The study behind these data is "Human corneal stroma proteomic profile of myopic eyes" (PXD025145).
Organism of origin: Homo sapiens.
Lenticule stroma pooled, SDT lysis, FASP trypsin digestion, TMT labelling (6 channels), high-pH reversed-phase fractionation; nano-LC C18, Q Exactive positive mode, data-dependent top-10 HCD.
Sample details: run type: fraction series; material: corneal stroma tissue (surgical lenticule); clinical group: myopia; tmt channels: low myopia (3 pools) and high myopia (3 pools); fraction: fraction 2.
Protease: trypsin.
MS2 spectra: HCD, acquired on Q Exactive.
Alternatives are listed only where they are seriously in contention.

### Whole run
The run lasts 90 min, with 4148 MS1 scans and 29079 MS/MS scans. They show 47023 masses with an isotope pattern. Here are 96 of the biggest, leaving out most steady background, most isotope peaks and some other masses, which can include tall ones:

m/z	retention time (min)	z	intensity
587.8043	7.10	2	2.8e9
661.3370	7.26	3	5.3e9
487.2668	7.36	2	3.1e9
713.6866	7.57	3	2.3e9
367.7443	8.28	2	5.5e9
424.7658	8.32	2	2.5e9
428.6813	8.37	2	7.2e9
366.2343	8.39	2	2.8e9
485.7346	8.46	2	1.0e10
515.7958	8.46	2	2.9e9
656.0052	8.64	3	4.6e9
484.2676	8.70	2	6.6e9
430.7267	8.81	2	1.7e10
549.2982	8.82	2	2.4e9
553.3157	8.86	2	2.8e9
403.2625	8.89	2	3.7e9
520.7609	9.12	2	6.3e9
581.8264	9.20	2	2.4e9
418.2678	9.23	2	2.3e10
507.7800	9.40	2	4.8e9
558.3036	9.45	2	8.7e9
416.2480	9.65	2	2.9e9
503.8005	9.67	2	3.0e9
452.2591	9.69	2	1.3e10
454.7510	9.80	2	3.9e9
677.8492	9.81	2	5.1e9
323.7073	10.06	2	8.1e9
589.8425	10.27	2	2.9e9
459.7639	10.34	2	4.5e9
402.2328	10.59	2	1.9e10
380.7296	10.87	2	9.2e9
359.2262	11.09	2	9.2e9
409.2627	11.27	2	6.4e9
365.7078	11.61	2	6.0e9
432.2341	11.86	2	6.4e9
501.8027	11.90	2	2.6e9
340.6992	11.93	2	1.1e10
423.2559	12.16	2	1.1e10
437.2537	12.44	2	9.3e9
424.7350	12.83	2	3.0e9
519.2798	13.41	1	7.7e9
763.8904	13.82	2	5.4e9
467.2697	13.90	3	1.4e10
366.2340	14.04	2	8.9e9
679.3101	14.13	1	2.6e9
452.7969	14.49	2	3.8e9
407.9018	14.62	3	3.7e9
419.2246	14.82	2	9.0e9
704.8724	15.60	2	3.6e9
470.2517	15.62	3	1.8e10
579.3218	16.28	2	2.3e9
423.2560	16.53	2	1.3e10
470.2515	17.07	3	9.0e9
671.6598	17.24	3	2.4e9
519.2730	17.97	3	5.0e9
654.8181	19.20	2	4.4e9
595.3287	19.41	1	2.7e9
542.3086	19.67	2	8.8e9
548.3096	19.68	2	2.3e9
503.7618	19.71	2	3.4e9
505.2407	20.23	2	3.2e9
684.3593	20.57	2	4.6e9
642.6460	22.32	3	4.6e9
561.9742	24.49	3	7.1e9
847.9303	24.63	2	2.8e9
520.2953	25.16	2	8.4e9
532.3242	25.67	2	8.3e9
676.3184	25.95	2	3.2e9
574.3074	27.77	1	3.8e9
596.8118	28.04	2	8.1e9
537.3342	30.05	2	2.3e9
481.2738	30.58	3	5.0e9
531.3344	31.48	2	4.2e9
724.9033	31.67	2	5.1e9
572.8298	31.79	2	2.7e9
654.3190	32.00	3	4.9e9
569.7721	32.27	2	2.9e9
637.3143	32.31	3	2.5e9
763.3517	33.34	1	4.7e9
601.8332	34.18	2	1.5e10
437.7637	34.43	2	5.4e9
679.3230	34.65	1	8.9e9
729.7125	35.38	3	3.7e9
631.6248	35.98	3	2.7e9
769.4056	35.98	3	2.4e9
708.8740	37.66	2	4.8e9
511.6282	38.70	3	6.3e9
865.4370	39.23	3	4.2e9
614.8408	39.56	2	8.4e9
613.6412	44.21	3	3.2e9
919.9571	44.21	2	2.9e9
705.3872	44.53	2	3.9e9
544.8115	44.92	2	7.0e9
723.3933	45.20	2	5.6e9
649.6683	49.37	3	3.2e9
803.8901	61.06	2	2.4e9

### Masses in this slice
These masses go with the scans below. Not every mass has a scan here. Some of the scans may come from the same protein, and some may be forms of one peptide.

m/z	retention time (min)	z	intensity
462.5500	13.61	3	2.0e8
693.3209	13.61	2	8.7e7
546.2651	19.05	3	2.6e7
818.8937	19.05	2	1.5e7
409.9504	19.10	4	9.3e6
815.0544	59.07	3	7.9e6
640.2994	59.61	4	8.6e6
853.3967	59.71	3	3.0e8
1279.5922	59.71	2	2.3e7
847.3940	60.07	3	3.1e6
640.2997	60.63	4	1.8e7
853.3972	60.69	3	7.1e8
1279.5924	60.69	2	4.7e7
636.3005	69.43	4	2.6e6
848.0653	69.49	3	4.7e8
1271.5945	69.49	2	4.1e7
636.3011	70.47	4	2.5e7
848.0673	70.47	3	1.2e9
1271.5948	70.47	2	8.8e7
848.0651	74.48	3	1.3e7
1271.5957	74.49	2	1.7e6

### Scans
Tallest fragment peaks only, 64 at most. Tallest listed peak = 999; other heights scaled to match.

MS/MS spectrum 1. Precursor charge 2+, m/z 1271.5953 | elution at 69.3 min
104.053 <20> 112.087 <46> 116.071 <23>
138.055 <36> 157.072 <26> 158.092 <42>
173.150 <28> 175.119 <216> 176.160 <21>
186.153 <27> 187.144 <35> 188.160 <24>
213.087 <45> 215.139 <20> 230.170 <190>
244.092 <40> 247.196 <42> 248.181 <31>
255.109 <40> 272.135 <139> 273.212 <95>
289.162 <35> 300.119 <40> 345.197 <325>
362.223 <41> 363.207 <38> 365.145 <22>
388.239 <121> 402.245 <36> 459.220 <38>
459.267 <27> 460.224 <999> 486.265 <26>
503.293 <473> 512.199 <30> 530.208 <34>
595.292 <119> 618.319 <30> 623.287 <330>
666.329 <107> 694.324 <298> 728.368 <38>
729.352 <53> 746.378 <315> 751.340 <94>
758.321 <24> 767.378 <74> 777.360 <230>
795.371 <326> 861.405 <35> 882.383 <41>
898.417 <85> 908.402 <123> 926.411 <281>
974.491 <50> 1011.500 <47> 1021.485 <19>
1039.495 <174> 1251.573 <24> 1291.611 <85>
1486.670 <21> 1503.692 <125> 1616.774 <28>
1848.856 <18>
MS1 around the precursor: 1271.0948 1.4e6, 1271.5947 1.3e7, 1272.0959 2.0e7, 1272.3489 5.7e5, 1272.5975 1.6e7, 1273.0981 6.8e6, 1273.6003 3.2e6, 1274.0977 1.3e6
Assignment: [TMT6plex]-N[Deamidated]DYATMLPDSTEIDQDTINR (99%)
From: Collagen alpha-2(VI) chain (COL6A2, P12110)
Peak identities: [(104.053, "Imm-M"), (112.087, "Imm-R-NH3"), (158.092, "y1-NH3"), (175.119, "y1"), (187.144, "internal TI-CO"), (213.087, "internal PD"), (215.139, "internal TI"), (230.170, "whole tag"), (244.092, "internal DQ"), (272.135, "y2-NH3"), (289.162, "y2"), (300.119, "internal PDS"), (345.197, "b1"), (402.245, "y3"), (460.224, "b2"), (486.265, "y4-NH3"), (503.293, "y4"), (530.208, "internal PDSTE"), (595.292, "a3"), (618.319, "y5"), (623.287, "b3"), (666.329, "a4"), (694.324, "b4"), (728.368, "y6-H2O"), (729.352, "y6-NH3"), (746.378, "y6"), (767.378, "a5"), (777.360, "b5-H2O"), (795.371, "b5"), (861.405, "y7"), (898.417, "a6"), (908.402, "b6-H2O"), (926.411, "b6"), (974.491, "y8"), (1011.500, "a7"), (1021.485, "b7-H2O"), (1039.495, "b7"), (1251.573, "b9"), (1291.611, "y11"), (1486.670, "y13-NH3"), (1503.692, "y13"), (1616.774, "y14"), (1848.856, "y16")]

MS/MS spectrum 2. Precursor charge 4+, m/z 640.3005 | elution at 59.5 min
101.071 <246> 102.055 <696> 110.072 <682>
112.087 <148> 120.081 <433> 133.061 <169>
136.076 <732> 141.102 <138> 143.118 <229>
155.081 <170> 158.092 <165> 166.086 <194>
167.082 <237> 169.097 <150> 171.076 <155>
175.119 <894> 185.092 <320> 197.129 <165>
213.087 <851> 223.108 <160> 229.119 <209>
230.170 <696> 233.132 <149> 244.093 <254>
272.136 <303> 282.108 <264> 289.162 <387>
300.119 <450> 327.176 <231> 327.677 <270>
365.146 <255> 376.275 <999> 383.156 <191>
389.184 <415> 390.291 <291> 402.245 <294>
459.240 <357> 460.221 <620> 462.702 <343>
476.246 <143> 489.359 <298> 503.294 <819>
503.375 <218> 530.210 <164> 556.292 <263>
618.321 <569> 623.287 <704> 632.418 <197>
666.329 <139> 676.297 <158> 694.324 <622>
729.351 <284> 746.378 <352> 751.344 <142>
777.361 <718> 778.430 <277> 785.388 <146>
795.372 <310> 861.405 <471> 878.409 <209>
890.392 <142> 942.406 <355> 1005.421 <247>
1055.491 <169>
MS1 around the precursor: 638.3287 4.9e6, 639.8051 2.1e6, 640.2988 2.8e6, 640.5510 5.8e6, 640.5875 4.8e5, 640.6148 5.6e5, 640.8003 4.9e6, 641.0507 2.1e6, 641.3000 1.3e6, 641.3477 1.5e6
Relative to scan 1, this peptide measures about 16.00 Da heavier. Shared peaks include that scan's b5, y1, y2, y3, y4, y5, y6 and y7. Shifted by that mass: that scan's b6 to 942.406, b7 to 1055.491.
Assignment: [TMT6plex]-N[Deamidated]DYATM[Oxidation]LPDSTEIDQDTINR (95%)
From: Collagen alpha-2(VI) chain (COL6A2, P12110)
Peak identities: [(101.071, "Imm-Q"), (102.055, "Imm-E"), (112.087, "Imm-R-NH3"), (136.076, "Imm-Y"), (158.092, "y1-NH3"), (175.119, "y1"), (230.170, "whole tag"), (272.136, "y2-NH3"), (282.108, "internal PDS-H2O"), (289.162, "y2"), (300.119, "internal PDS"), (402.245, "y3"), (460.221, "b2"), (503.294, "y4"), (530.210, "internal PDSTE"), (618.321, "y5"), (623.287, "b3"), (666.329, "a4"), (694.324, "b4"), (729.351, "y6-NH3"), (746.378, "y6"), (777.361, "b5-H2O"), (795.372, "b5"), (861.405, "y7"), (878.409, "b6-CH4SO"), (942.406, "b6"), (1055.491, "b7")]

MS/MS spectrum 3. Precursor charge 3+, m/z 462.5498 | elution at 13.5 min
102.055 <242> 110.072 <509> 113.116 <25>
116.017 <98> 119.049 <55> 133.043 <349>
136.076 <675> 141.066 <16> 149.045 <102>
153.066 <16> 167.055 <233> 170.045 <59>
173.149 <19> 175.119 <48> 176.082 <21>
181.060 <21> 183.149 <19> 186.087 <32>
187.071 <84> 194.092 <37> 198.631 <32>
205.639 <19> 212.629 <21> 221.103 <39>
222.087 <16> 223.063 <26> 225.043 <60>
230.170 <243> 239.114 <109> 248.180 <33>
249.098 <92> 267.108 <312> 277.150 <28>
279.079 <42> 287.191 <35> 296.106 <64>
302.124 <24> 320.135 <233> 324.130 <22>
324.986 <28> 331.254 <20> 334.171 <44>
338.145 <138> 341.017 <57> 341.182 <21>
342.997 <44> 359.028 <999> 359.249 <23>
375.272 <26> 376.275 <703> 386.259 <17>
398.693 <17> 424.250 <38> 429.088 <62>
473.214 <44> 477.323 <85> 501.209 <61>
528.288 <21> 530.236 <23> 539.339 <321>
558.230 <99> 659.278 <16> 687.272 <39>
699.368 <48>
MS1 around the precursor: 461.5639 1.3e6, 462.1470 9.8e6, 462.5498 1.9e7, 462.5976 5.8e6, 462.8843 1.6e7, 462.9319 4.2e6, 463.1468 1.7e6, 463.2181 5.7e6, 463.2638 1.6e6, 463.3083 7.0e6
Assignment: HEAYGEC[Carbamidomethyl]YK[TMT6plex] (99%)
From: Collagen alpha-2(VI) chain (COL6A2, P12110)
Peak identities: [(102.055, "Imm-E"), (110.072, "Imm-H"), (133.043, "Imm-C(cam)"), (136.076, "Imm-Y"), (187.071, "internal GE"), (230.170, "whole tag"), (239.114, "a2"), (249.098, "b2-H2O"), (267.108, "b2"), (320.135, "b3-H2O"), (338.145, "b3"), (359.249, "y1-NH3"), (376.275, "y1"), (473.214, "a4"), (501.209, "b4"), (530.236, "a5"), (539.339, "y2"), (558.230, "b5"), (659.278, "a6"), (687.272, "b6"), (699.368, "y3")]

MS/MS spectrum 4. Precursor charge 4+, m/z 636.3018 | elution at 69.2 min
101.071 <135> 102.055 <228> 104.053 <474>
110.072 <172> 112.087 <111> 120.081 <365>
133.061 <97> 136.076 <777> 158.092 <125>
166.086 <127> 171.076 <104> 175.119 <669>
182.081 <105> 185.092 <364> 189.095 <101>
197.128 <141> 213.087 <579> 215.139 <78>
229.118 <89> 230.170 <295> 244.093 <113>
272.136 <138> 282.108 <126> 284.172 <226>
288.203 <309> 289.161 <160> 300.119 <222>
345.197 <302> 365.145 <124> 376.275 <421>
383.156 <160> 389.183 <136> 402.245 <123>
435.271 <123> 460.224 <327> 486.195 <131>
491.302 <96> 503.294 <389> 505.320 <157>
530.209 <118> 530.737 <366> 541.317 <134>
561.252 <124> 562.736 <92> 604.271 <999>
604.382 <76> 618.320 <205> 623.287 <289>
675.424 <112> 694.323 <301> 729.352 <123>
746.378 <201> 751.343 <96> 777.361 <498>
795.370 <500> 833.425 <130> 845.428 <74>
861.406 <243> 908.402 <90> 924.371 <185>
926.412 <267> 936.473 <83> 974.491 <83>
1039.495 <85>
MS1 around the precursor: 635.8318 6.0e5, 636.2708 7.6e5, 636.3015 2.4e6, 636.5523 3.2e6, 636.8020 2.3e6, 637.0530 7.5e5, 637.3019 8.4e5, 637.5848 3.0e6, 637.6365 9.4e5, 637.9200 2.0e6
The same neutral mass as scan 1, at another charge and at about the same time. Recurring here: that scan's y1, y2, y3, y4, y5, y6, y7 and y8.
Assignment: [TMT6plex]-N[Deamidated]DYATMLPDSTEIDQDTINR (99%)
From: Collagen alpha-2(VI) chain (COL6A2, P12110)
Peak identities: [(101.071, "Imm-Q"), (102.055, "Imm-E"), (104.053, "Imm-M"), (112.087, "Imm-R-NH3"), (136.076, "Imm-Y"), (158.092, "y1-NH3"), (175.119, "y1"), (185.092, "internal PD-CO"), (197.128, "internal TI-H2O"), (213.087, "internal PD"), (215.139, "internal TI"), (229.118, "internal ID"), (230.170, "whole tag"), (244.093, "internal DQ"), (272.136, "y2-NH3"), (282.108, "internal PDS-H2O"), (289.161, "y2"), (300.119, "internal PDS"), (345.197, "b1"), (402.245, "y3"), (460.224, "b2"), (503.294, "y4"), (530.209, "internal PDSTE"), (618.320, "y5"), (623.287, "b3"), (694.323, "b4"), (729.352, "y6-NH3"), (746.378, "y6"), (777.361, "b5-H2O"), (795.370, "b5"), (861.406, "y7"), (908.402, "b6-H2O"), (926.412, "b6"), (974.491, "y8"), (1039.495, "b7")]

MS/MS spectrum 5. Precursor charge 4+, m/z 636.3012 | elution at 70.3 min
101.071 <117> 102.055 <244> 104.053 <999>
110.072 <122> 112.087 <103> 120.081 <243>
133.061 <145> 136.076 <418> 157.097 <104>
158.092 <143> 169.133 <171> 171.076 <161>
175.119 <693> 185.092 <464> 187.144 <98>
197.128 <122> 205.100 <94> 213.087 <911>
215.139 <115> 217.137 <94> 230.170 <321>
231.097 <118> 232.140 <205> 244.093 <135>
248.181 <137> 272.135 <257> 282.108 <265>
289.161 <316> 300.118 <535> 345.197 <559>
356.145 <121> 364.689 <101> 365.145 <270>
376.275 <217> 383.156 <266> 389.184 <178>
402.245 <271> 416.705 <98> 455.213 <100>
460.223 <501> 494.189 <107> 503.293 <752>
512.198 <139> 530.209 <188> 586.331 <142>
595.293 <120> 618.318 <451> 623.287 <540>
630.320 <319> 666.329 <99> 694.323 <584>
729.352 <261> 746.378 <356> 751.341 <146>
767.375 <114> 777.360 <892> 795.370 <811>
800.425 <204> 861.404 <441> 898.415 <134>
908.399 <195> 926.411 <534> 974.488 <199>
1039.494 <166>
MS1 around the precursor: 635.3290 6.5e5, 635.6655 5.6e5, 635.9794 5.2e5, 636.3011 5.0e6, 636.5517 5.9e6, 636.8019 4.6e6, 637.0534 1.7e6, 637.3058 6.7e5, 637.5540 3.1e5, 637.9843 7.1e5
The same neutral mass as scan 1, at another charge. The peaks in common include that scan's y1, y2, y3, y4, y5, y6, y7 and y8.
Assignment: [TMT6plex]-N[Deamidated]DYATMLPDSTEIDQDTINR (99%)
From: Collagen alpha-2(VI) chain (COL6A2, P12110)
Peak identities: [(101.071, "Imm-Q"), (102.055, "Imm-E"), (104.053, "Imm-M"), (112.087, "Imm-R-NH3"), (136.076, "Imm-Y"), (158.092, "y1-NH3"), (175.119, "y1"), (185.092, "internal PD-CO"), (187.144, "internal TI-CO"), (197.128, "internal TI-H2O"), (213.087, "internal PD"), (215.139, "internal TI"), (230.170, "whole tag"), (231.097, "internal TE"), (244.093, "internal DQ"), (272.135, "y2-NH3"), (282.108, "internal PDS-H2O"), (289.161, "y2"), (300.118, "internal PDS"), (345.197, "b1"), (364.689, "y6-H2O++"), (402.245, "y3"), (460.223, "b2"), (503.293, "y4"), (530.209, "internal PDSTE"), (595.293, "a3"), (618.318, "y5"), (623.287, "b3"), (666.329, "a4"), (694.323, "b4"), (729.352, "y6-NH3"), (746.378, "y6"), (767.375, "a5"), (777.360, "b5-H2O"), (795.370, "b5"), (861.404, "y7"), (898.415, "a6"), (908.399, "b6-H2O"), (926.411, "b6"), (974.488, "y8"), (1039.494, "b7")]

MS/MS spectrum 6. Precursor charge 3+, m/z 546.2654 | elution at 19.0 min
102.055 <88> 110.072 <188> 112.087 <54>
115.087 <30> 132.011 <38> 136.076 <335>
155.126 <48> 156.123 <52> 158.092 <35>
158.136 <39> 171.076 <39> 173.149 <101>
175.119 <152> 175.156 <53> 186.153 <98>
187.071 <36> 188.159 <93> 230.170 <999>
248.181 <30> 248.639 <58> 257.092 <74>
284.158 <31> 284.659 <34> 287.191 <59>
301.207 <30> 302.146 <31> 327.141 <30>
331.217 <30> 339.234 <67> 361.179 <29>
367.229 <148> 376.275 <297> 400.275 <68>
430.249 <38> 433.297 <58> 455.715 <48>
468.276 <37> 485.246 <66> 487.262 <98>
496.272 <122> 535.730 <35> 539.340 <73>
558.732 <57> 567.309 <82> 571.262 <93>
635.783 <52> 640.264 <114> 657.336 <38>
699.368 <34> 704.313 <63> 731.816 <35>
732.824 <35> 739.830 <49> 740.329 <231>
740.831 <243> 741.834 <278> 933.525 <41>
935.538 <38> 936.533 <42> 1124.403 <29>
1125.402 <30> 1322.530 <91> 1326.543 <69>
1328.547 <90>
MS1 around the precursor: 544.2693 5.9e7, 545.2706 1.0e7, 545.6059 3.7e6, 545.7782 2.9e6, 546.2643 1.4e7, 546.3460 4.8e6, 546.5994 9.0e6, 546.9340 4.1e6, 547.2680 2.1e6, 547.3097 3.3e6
Relative to scan 3, the neutral mass is about 251.15 Da heavier. Recurring here: that scan's y1, y2 and y3.
Assignment: [TMT6plex]-HEAYGEC[Carbamidomethyl]YK[TMT6plex] + a sodium ion in place of a proton (+21.982 Da) (site open) (90%)
From: Collagen alpha-2(VI) chain (COL6A2, P12110)
Peak identities: [(102.055, "Imm-E"), (110.072, "Imm-H"), (136.076, "Imm-Y"), (230.170, "whole tag"), (248.639, "b2++"), (284.158, "b3++"), (339.234, "a1"), (367.229, "b1"), (376.275, "y1"), (468.276, "a2"), (496.272, "b2"), (539.340, "y2"), (567.309, "b3"), (571.262, "y7++"), (635.783, "y8++"), (699.368, "y3")]

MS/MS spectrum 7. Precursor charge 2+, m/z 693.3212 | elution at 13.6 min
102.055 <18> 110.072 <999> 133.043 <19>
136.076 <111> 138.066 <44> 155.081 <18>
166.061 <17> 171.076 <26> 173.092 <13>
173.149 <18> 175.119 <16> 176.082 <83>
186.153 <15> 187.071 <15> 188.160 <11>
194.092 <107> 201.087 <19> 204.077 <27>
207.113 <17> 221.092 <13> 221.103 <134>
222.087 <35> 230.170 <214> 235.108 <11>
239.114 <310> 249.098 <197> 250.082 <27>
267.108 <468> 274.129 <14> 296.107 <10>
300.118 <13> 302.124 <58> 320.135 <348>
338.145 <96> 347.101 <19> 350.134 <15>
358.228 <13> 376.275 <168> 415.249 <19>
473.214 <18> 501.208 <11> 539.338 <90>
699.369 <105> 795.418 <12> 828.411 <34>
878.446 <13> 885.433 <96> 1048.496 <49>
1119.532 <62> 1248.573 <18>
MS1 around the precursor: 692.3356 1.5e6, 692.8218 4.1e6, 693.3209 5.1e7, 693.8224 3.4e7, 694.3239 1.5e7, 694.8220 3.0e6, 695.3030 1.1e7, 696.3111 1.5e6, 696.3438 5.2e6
Same neutral mass as scan 3, in a different charge state and at about the same time. Shared peaks include that scan's b2, b3, b4, y1, y2 and y3.
Assignment: HEAYGEC[Carbamidomethyl]YK[TMT6plex] (99%)
From: Collagen alpha-2(VI) chain (COL6A2, P12110)
Peak identities: [(102.055, "Imm-E"), (110.072, "Imm-H"), (133.043, "Imm-C(cam)"), (136.076, "Imm-Y"), (173.092, "internal EA-CO"), (187.071, "internal GE"), (201.087, "internal EA"), (207.113, "internal AY-CO"), (221.092, "internal YG"), (230.170, "whole tag"), (235.108, "internal AY"), (239.114, "a2"), (249.098, "b2-H2O"), (267.108, "b2"), (320.135, "b3-H2O"), (338.145, "b3"), (347.101, "internal GEC[Carbamidomethyl]"), (350.134, "internal YGE"), (376.275, "y1"), (473.214, "a4"), (501.208, "b4"), (539.338, "y2"), (699.369, "y3"), (828.411, "y4"), (885.433, "y5"), (1048.496, "y6"), (1119.532, "y7"), (1248.573, "y8")]

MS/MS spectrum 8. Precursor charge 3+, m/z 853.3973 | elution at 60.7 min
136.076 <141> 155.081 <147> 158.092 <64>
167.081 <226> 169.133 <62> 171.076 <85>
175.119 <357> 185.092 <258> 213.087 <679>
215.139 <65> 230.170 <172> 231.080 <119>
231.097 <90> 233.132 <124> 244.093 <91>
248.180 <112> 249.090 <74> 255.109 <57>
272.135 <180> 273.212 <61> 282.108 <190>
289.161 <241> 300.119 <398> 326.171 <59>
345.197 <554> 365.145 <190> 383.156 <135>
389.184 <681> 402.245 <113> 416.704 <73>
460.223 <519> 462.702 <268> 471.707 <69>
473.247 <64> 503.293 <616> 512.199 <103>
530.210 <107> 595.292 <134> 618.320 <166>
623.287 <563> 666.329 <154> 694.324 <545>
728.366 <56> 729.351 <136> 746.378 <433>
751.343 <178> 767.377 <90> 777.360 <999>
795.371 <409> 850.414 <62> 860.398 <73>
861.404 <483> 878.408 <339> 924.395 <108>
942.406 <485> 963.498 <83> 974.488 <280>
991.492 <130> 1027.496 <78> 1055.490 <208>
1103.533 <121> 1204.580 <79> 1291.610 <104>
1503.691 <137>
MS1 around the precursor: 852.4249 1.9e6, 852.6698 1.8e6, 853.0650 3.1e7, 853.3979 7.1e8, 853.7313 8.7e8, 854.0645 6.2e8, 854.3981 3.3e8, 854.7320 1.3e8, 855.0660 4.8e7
The same neutral mass as scan 2, in a different charge state. The peaks in common include that scan's b7, y1, y2, y3, y4, y5, y6 and y7.
Assignment: [TMT6plex]-N[Deamidated]DYATM[Oxidation]LPDSTEIDQDTINR (99%)
From: Collagen alpha-2(VI) chain (COL6A2, P12110)
Peak identities: [(136.076, "Imm-Y"), (158.092, "y1-NH3"), (175.119, "y1"), (185.092, "internal PD-CO"), (213.087, "internal PD"), (215.139, "internal TI"), (230.170, "whole tag"), (231.080, "internal TM[Oxidation]-H2O"), (231.097, "internal TE"), (244.093, "internal DQ"), (249.090, "internal TM[Oxidation]"), (272.135, "y2-NH3"), (282.108, "internal PDS-H2O"), (289.161, "y2"), (300.119, "internal PDS"), (326.171, "internal LPD"), (345.197, "b1"), (402.245, "y3"), (460.223, "b2"), (503.293, "y4"), (530.210, "internal PDSTE"), (595.292, "a3"), (618.320, "y5"), (623.287, "b3"), (666.329, "a4"), (694.324, "b4"), (728.366, "y6-H2O"), (729.351, "y6-NH3"), (746.378, "y6"), (767.377, "a5"), (777.360, "b5-H2O"), (795.371, "b5"), (861.404, "y7"), (878.408, "b6-CH4SO"), (924.395, "b6-H2O"), (942.406, "b6"), (974.488, "y8"), (991.492, "b7-CH4SO"), (1027.496, "a7"), (1055.490, "b7"), (1103.533, "y9"), (1204.580, "y10"), (1291.610, "y11"), (1503.691, "y13")]

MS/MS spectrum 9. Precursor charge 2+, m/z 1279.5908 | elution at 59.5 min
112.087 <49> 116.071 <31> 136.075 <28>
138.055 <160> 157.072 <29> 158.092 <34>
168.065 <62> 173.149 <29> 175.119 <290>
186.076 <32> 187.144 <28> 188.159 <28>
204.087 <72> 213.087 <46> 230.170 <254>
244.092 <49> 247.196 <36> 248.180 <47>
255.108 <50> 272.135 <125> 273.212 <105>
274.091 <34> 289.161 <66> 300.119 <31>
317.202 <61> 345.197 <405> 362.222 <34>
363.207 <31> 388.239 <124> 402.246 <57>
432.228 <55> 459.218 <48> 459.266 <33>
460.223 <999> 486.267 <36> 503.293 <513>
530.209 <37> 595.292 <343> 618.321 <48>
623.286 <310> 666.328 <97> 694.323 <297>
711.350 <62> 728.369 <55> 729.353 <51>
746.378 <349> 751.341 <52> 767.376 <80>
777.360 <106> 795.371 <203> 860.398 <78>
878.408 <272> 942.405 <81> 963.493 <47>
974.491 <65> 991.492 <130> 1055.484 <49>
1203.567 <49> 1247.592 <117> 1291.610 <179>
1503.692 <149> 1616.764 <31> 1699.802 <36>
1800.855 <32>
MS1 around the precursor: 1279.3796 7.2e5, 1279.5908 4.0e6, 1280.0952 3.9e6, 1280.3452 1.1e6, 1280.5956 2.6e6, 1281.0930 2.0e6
Same neutral mass as scan 8, in a different charge state. Shared peaks include that scan's y2, y3, y4, y5, y6, y8, y11 and y13.
Assignment: [TMT6plex]-N[Deamidated]DYATM[Oxidation]LPDSTEIDQDTINR (99%)
From: Collagen alpha-2(VI) chain (COL6A2, P12110)
Peak identities: [(112.087, "Imm-R-NH3"), (136.075, "Imm-Y"), (158.092, "y1-NH3"), (175.119, "y1"), (213.087, "internal PD"), (230.170, "whole tag"), (244.092, "internal DQ"), (272.135, "y2-NH3"), (289.161, "y2"), (300.119, "internal PDS"), (317.202, "a1"), (345.197, "b1"), (402.246, "y3"), (432.228, "a2"), (460.223, "b2"), (486.267, "y4-NH3"), (503.293, "y4"), (530.209, "internal PDSTE"), (595.292, "a3"), (618.321, "y5"), (623.286, "b3"), (666.328, "a4"), (694.323, "b4"), (728.369, "y6-H2O"), (729.353, "y6-NH3"), (746.378, "y6"), (767.376, "a5"), (777.360, "b5-H2O"), (795.371, "b5"), (878.408, "b6-CH4SO"), (942.405, "b6"), (974.491, "y8"), (991.492, "b7-CH4SO"), (1055.484, "b7"), (1203.567, "b9-CH4SO"), (1247.592, "p-CH4SO++"), (1291.610, "y11"), (1503.692, "y13"), (1616.764, "y14"), (1699.802, "y15-CH4SO"), (1800.855, "y16-CH4SO")]

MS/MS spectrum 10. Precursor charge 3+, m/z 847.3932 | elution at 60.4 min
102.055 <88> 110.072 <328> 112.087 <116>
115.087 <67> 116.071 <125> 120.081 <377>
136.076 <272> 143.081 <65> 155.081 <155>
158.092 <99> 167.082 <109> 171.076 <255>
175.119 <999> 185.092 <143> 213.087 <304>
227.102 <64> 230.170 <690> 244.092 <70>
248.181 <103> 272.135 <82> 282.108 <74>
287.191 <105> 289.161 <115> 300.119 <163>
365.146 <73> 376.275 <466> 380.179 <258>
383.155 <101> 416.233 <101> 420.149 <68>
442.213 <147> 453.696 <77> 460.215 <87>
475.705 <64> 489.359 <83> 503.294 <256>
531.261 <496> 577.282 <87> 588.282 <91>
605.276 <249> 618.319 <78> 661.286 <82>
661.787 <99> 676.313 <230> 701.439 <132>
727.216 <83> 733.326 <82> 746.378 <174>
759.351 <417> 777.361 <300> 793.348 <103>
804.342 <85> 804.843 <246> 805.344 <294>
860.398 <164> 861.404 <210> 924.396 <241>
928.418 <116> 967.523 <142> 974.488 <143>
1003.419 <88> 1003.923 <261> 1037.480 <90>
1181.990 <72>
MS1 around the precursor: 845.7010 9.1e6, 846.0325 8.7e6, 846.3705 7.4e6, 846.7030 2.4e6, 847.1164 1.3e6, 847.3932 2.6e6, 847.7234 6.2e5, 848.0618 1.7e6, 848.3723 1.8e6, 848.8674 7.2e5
Relative to scan 9, the neutral mass is about 18.01 Da lighter. Shared peaks include scan 9's y1, y2, y4, y5, y6 and y8. Moved by the same mass: that scan's b2 to 442.213, b3 to 605.276, b4 to 676.313, b5 to 777.361, b6 to 924.396.
Assignment: [TMT6plex]-N[Ammonia-loss]DYATM[Oxidation]LPDSTEIDQDTINR (75%) / something else (25%)
From: Collagen alpha-2(VI) chain (COL6A2, P12110), if the peptide is right
Peak identities: [(102.055, "Imm-E"), (112.087, "Imm-R-NH3"), (136.076, "Imm-Y"), (158.092, "y1-NH3"), (175.119, "y1"), (230.170, "whole tag"), (272.135, "y2-NH3"), (282.108, "internal PDS-H2O"), (289.161, "y2"), (300.119, "internal PDS"), (442.213, "b2"), (503.294, "y4"), (577.282, "a3"), (605.276, "b3"), (618.319, "y5"), (676.313, "b4"), (746.378, "y6"), (759.351, "b5-H2O"), (777.361, "b5"), (860.398, "b6-CH4SO"), (861.404, "y7"), (924.396, "b6"), (974.488, "y8"), (1037.480, "b7")]

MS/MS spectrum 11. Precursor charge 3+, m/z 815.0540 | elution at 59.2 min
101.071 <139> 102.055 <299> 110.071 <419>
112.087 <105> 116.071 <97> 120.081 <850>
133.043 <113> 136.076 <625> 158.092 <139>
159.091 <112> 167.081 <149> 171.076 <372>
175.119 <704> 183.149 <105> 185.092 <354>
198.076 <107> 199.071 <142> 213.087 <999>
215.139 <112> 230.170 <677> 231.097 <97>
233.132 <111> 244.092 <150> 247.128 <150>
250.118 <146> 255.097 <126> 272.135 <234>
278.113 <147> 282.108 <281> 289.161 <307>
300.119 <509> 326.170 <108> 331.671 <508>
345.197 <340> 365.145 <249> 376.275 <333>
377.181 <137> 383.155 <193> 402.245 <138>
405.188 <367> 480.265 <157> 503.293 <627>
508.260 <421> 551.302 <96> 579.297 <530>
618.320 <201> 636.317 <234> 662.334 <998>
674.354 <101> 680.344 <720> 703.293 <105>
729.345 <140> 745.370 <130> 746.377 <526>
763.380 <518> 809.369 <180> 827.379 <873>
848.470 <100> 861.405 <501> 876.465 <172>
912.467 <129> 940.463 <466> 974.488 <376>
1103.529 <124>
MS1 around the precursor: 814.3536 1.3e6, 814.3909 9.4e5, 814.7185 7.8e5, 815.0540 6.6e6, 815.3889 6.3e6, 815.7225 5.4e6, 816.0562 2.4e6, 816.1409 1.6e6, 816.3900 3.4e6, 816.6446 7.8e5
Compared with scan 9, the neutral mass is about 115.03 Da lighter. Recurring here: scan 9's y1, y2, y3, y4, y5, y6 and y8. Shifted by that mass: scan 9's b2 to 345.197 (b1 here), b3 to 508.260 (b2 here), b4 to 579.297 (b3 here), b5 to 680.344 (b4 here), b6 to 827.379 (b5 here).
Assignment: [TMT6plex]-DYATM[Oxidation]LPDSTEIDQDTINR (99%)
From: Collagen alpha-2(VI) chain (COL6A2, P12110)
Peak identities: [(101.071, "Imm-Q"), (102.055, "Imm-E"), (112.087, "Imm-R-NH3"), (136.076, "Imm-Y"), (158.092, "y1-NH3"), (175.119, "y1"), (185.092, "internal PD-CO"), (213.087, "internal PD"), (215.139, "internal TI"), (230.170, "whole tag"), (231.097, "internal TE"), (244.092, "internal DQ"), (272.135, "y2-NH3"), (282.108, "internal PDS-H2O"), (289.161, "y2"), (300.119, "internal PDS"), (326.170, "internal LPD"), (345.197, "b1"), (402.245, "y3"), (480.265, "a2"), (503.293, "y4"), (508.260, "b2"), (551.302, "a3"), (579.297, "b3"), (618.320, "y5"), (662.334, "b4-H2O"), (680.344, "b4"), (729.345, "y6-NH3"), (746.377, "y6"), (763.380, "b5-CH4SO"), (827.379, "b5"), (861.405, "y7"), (876.465, "b6-CH4SO"), (912.467, "a6"), (940.463, "b6"), (974.488, "y8"), (1103.529, "y9")]

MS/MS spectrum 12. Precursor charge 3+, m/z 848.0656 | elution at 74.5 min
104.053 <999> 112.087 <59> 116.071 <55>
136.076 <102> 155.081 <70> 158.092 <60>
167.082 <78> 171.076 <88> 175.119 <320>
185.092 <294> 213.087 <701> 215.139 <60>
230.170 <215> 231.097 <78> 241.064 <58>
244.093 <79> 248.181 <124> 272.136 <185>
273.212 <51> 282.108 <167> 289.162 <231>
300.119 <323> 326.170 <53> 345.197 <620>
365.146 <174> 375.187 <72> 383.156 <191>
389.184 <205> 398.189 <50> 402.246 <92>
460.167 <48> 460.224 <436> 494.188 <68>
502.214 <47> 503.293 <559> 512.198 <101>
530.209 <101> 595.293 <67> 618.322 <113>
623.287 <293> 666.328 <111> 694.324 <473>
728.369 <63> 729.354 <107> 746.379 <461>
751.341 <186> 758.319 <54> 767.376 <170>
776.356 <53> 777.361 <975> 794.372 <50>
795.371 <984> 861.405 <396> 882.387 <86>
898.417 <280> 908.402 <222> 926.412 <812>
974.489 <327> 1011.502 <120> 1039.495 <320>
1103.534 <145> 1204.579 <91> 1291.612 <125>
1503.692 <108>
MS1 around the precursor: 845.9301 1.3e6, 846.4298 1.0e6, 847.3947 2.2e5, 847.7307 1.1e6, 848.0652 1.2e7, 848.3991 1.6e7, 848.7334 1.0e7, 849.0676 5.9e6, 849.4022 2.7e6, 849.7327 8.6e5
Same neutral mass as scan 5, at another charge, but 4 min later. Shared peaks include that scan's y1, y2, y3, y4, y5, y6, y7 and y8.
Assignment: [TMT6plex]-N[Deamidated]DYATMLPDSTEIDQDTINR (99%)
From: Collagen alpha-2(VI) chain (COL6A2, P12110)
Peak identities: [(104.053, "Imm-M"), (112.087, "Imm-R-NH3"), (136.076, "Imm-Y"), (158.092, "y1-NH3"), (175.119, "y1"), (185.092, "internal PD-CO"), (213.087, "internal PD"), (215.139, "internal TI"), (230.170, "whole tag"), (231.097, "internal TE"), (244.093, "internal DQ"), (272.136, "y2-NH3"), (282.108, "internal PDS-H2O"), (289.162, "y2"), (300.119, "internal PDS"), (326.170, "internal LPD"), (345.197, "b1"), (402.246, "y3"), (460.167, "internal DQDT"), (460.224, "b2"), (503.293, "y4"), (530.209, "internal PDSTE"), (595.293, "a3"), (618.322, "y5"), (623.287, "b3"), (666.328, "a4"), (694.324, "b4"), (728.369, "y6-H2O"), (729.354, "y6-NH3"), (746.379, "y6"), (767.376, "a5"), (777.361, "b5-H2O"), (795.371, "b5"), (861.405, "y7"), (898.417, "a6"), (908.402, "b6-H2O"), (926.412, "b6"), (974.489, "y8"), (1011.502, "a7"), (1039.495, "b7"), (1103.534, "y9"), (1204.579, "y10"), (1291.612, "y11"), (1503.692, "y13")]

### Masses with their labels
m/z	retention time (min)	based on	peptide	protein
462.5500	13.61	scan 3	HEAYGEC[Carbamidomethyl]YK[TMT6plex]	COL6A2
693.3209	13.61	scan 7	HEAYGEC[Carbamidomethyl]YK[TMT6plex]	COL6A2
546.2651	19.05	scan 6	[TMT6plex]-HEAYGEC[Carbamidomethyl]YK[TMT6plex] and a sodium ion in place of a proton (+21.982 Da), position not fixed by the fragments	COL6A2
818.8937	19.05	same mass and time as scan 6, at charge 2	[TMT6plex]-HEAYGEC[Carbamidomethyl]YK[TMT6plex] and a sodium ion in place of a proton (+21.982 Da), position not fixed by the fragments	COL6A2
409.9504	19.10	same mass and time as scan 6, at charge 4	[TMT6plex]-HEAYGEC[Carbamidomethyl]YK[TMT6plex] with a sodium ion in place of a proton (+21.982 Da) (unlocalised)	COL6A2
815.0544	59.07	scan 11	[TMT6plex]-DYATM[Oxidation]LPDSTEIDQDTINR	COL6A2
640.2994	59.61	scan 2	[TMT6plex]-N[Deamidated]DYATM[Oxidation]LPDSTEIDQDTINR	COL6A2
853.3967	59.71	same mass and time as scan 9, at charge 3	[TMT6plex]-N[Deamidated]DYATM[Oxidation]LPDSTEIDQDTINR	COL6A2
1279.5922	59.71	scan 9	[TMT6plex]-N[Deamidated]DYATM[Oxidation]LPDSTEIDQDTINR	COL6A2
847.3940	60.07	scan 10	[TMT6plex]-N[Ammonia-loss]DYATM[Oxidation]LPDSTEIDQDTINR (uncertain)	COL6A2, if the peptide is right
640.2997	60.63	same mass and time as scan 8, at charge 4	[TMT6plex]-N[Deamidated]DYATM[Oxidation]LPDSTEIDQDTINR	COL6A2
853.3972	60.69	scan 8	[TMT6plex]-N[Deamidated]DYATM[Oxidation]LPDSTEIDQDTINR	COL6A2
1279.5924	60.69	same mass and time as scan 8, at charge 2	[TMT6plex]-N[Deamidated]DYATM[Oxidation]LPDSTEIDQDTINR	COL6A2
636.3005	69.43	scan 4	[TMT6plex]-N[Deamidated]DYATMLPDSTEIDQDTINR	COL6A2
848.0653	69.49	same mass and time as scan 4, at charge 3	[TMT6plex]-N[Deamidated]DYATMLPDSTEIDQDTINR	COL6A2
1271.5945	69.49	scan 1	[TMT6plex]-N[Deamidated]DYATMLPDSTEIDQDTINR	COL6A2
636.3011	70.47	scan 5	[TMT6plex]-N[Deamidated]DYATMLPDSTEIDQDTINR	COL6A2
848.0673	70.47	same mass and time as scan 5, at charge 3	[TMT6plex]-N[Deamidated]DYATMLPDSTEIDQDTINR	COL6A2
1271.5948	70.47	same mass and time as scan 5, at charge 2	[TMT6plex]-N[Deamidated]DYATMLPDSTEIDQDTINR	COL6A2
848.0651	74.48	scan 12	[TMT6plex]-N[Deamidated]DYATMLPDSTEIDQDTINR	COL6A2
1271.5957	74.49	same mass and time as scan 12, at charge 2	[TMT6plex]-N[Deamidated]DYATMLPDSTEIDQDTINR	COL6A2

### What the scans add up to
- Scans 1, 2, 3, 4, 5, 6, 7, 8, 9, 11 and 12: 3 peptides of Collagen alpha-2(VI) chain (COL6A2, P12110). These scans cover residues 214-233 and 240-248 of its 1019 residues. Scan 10 may belong here too.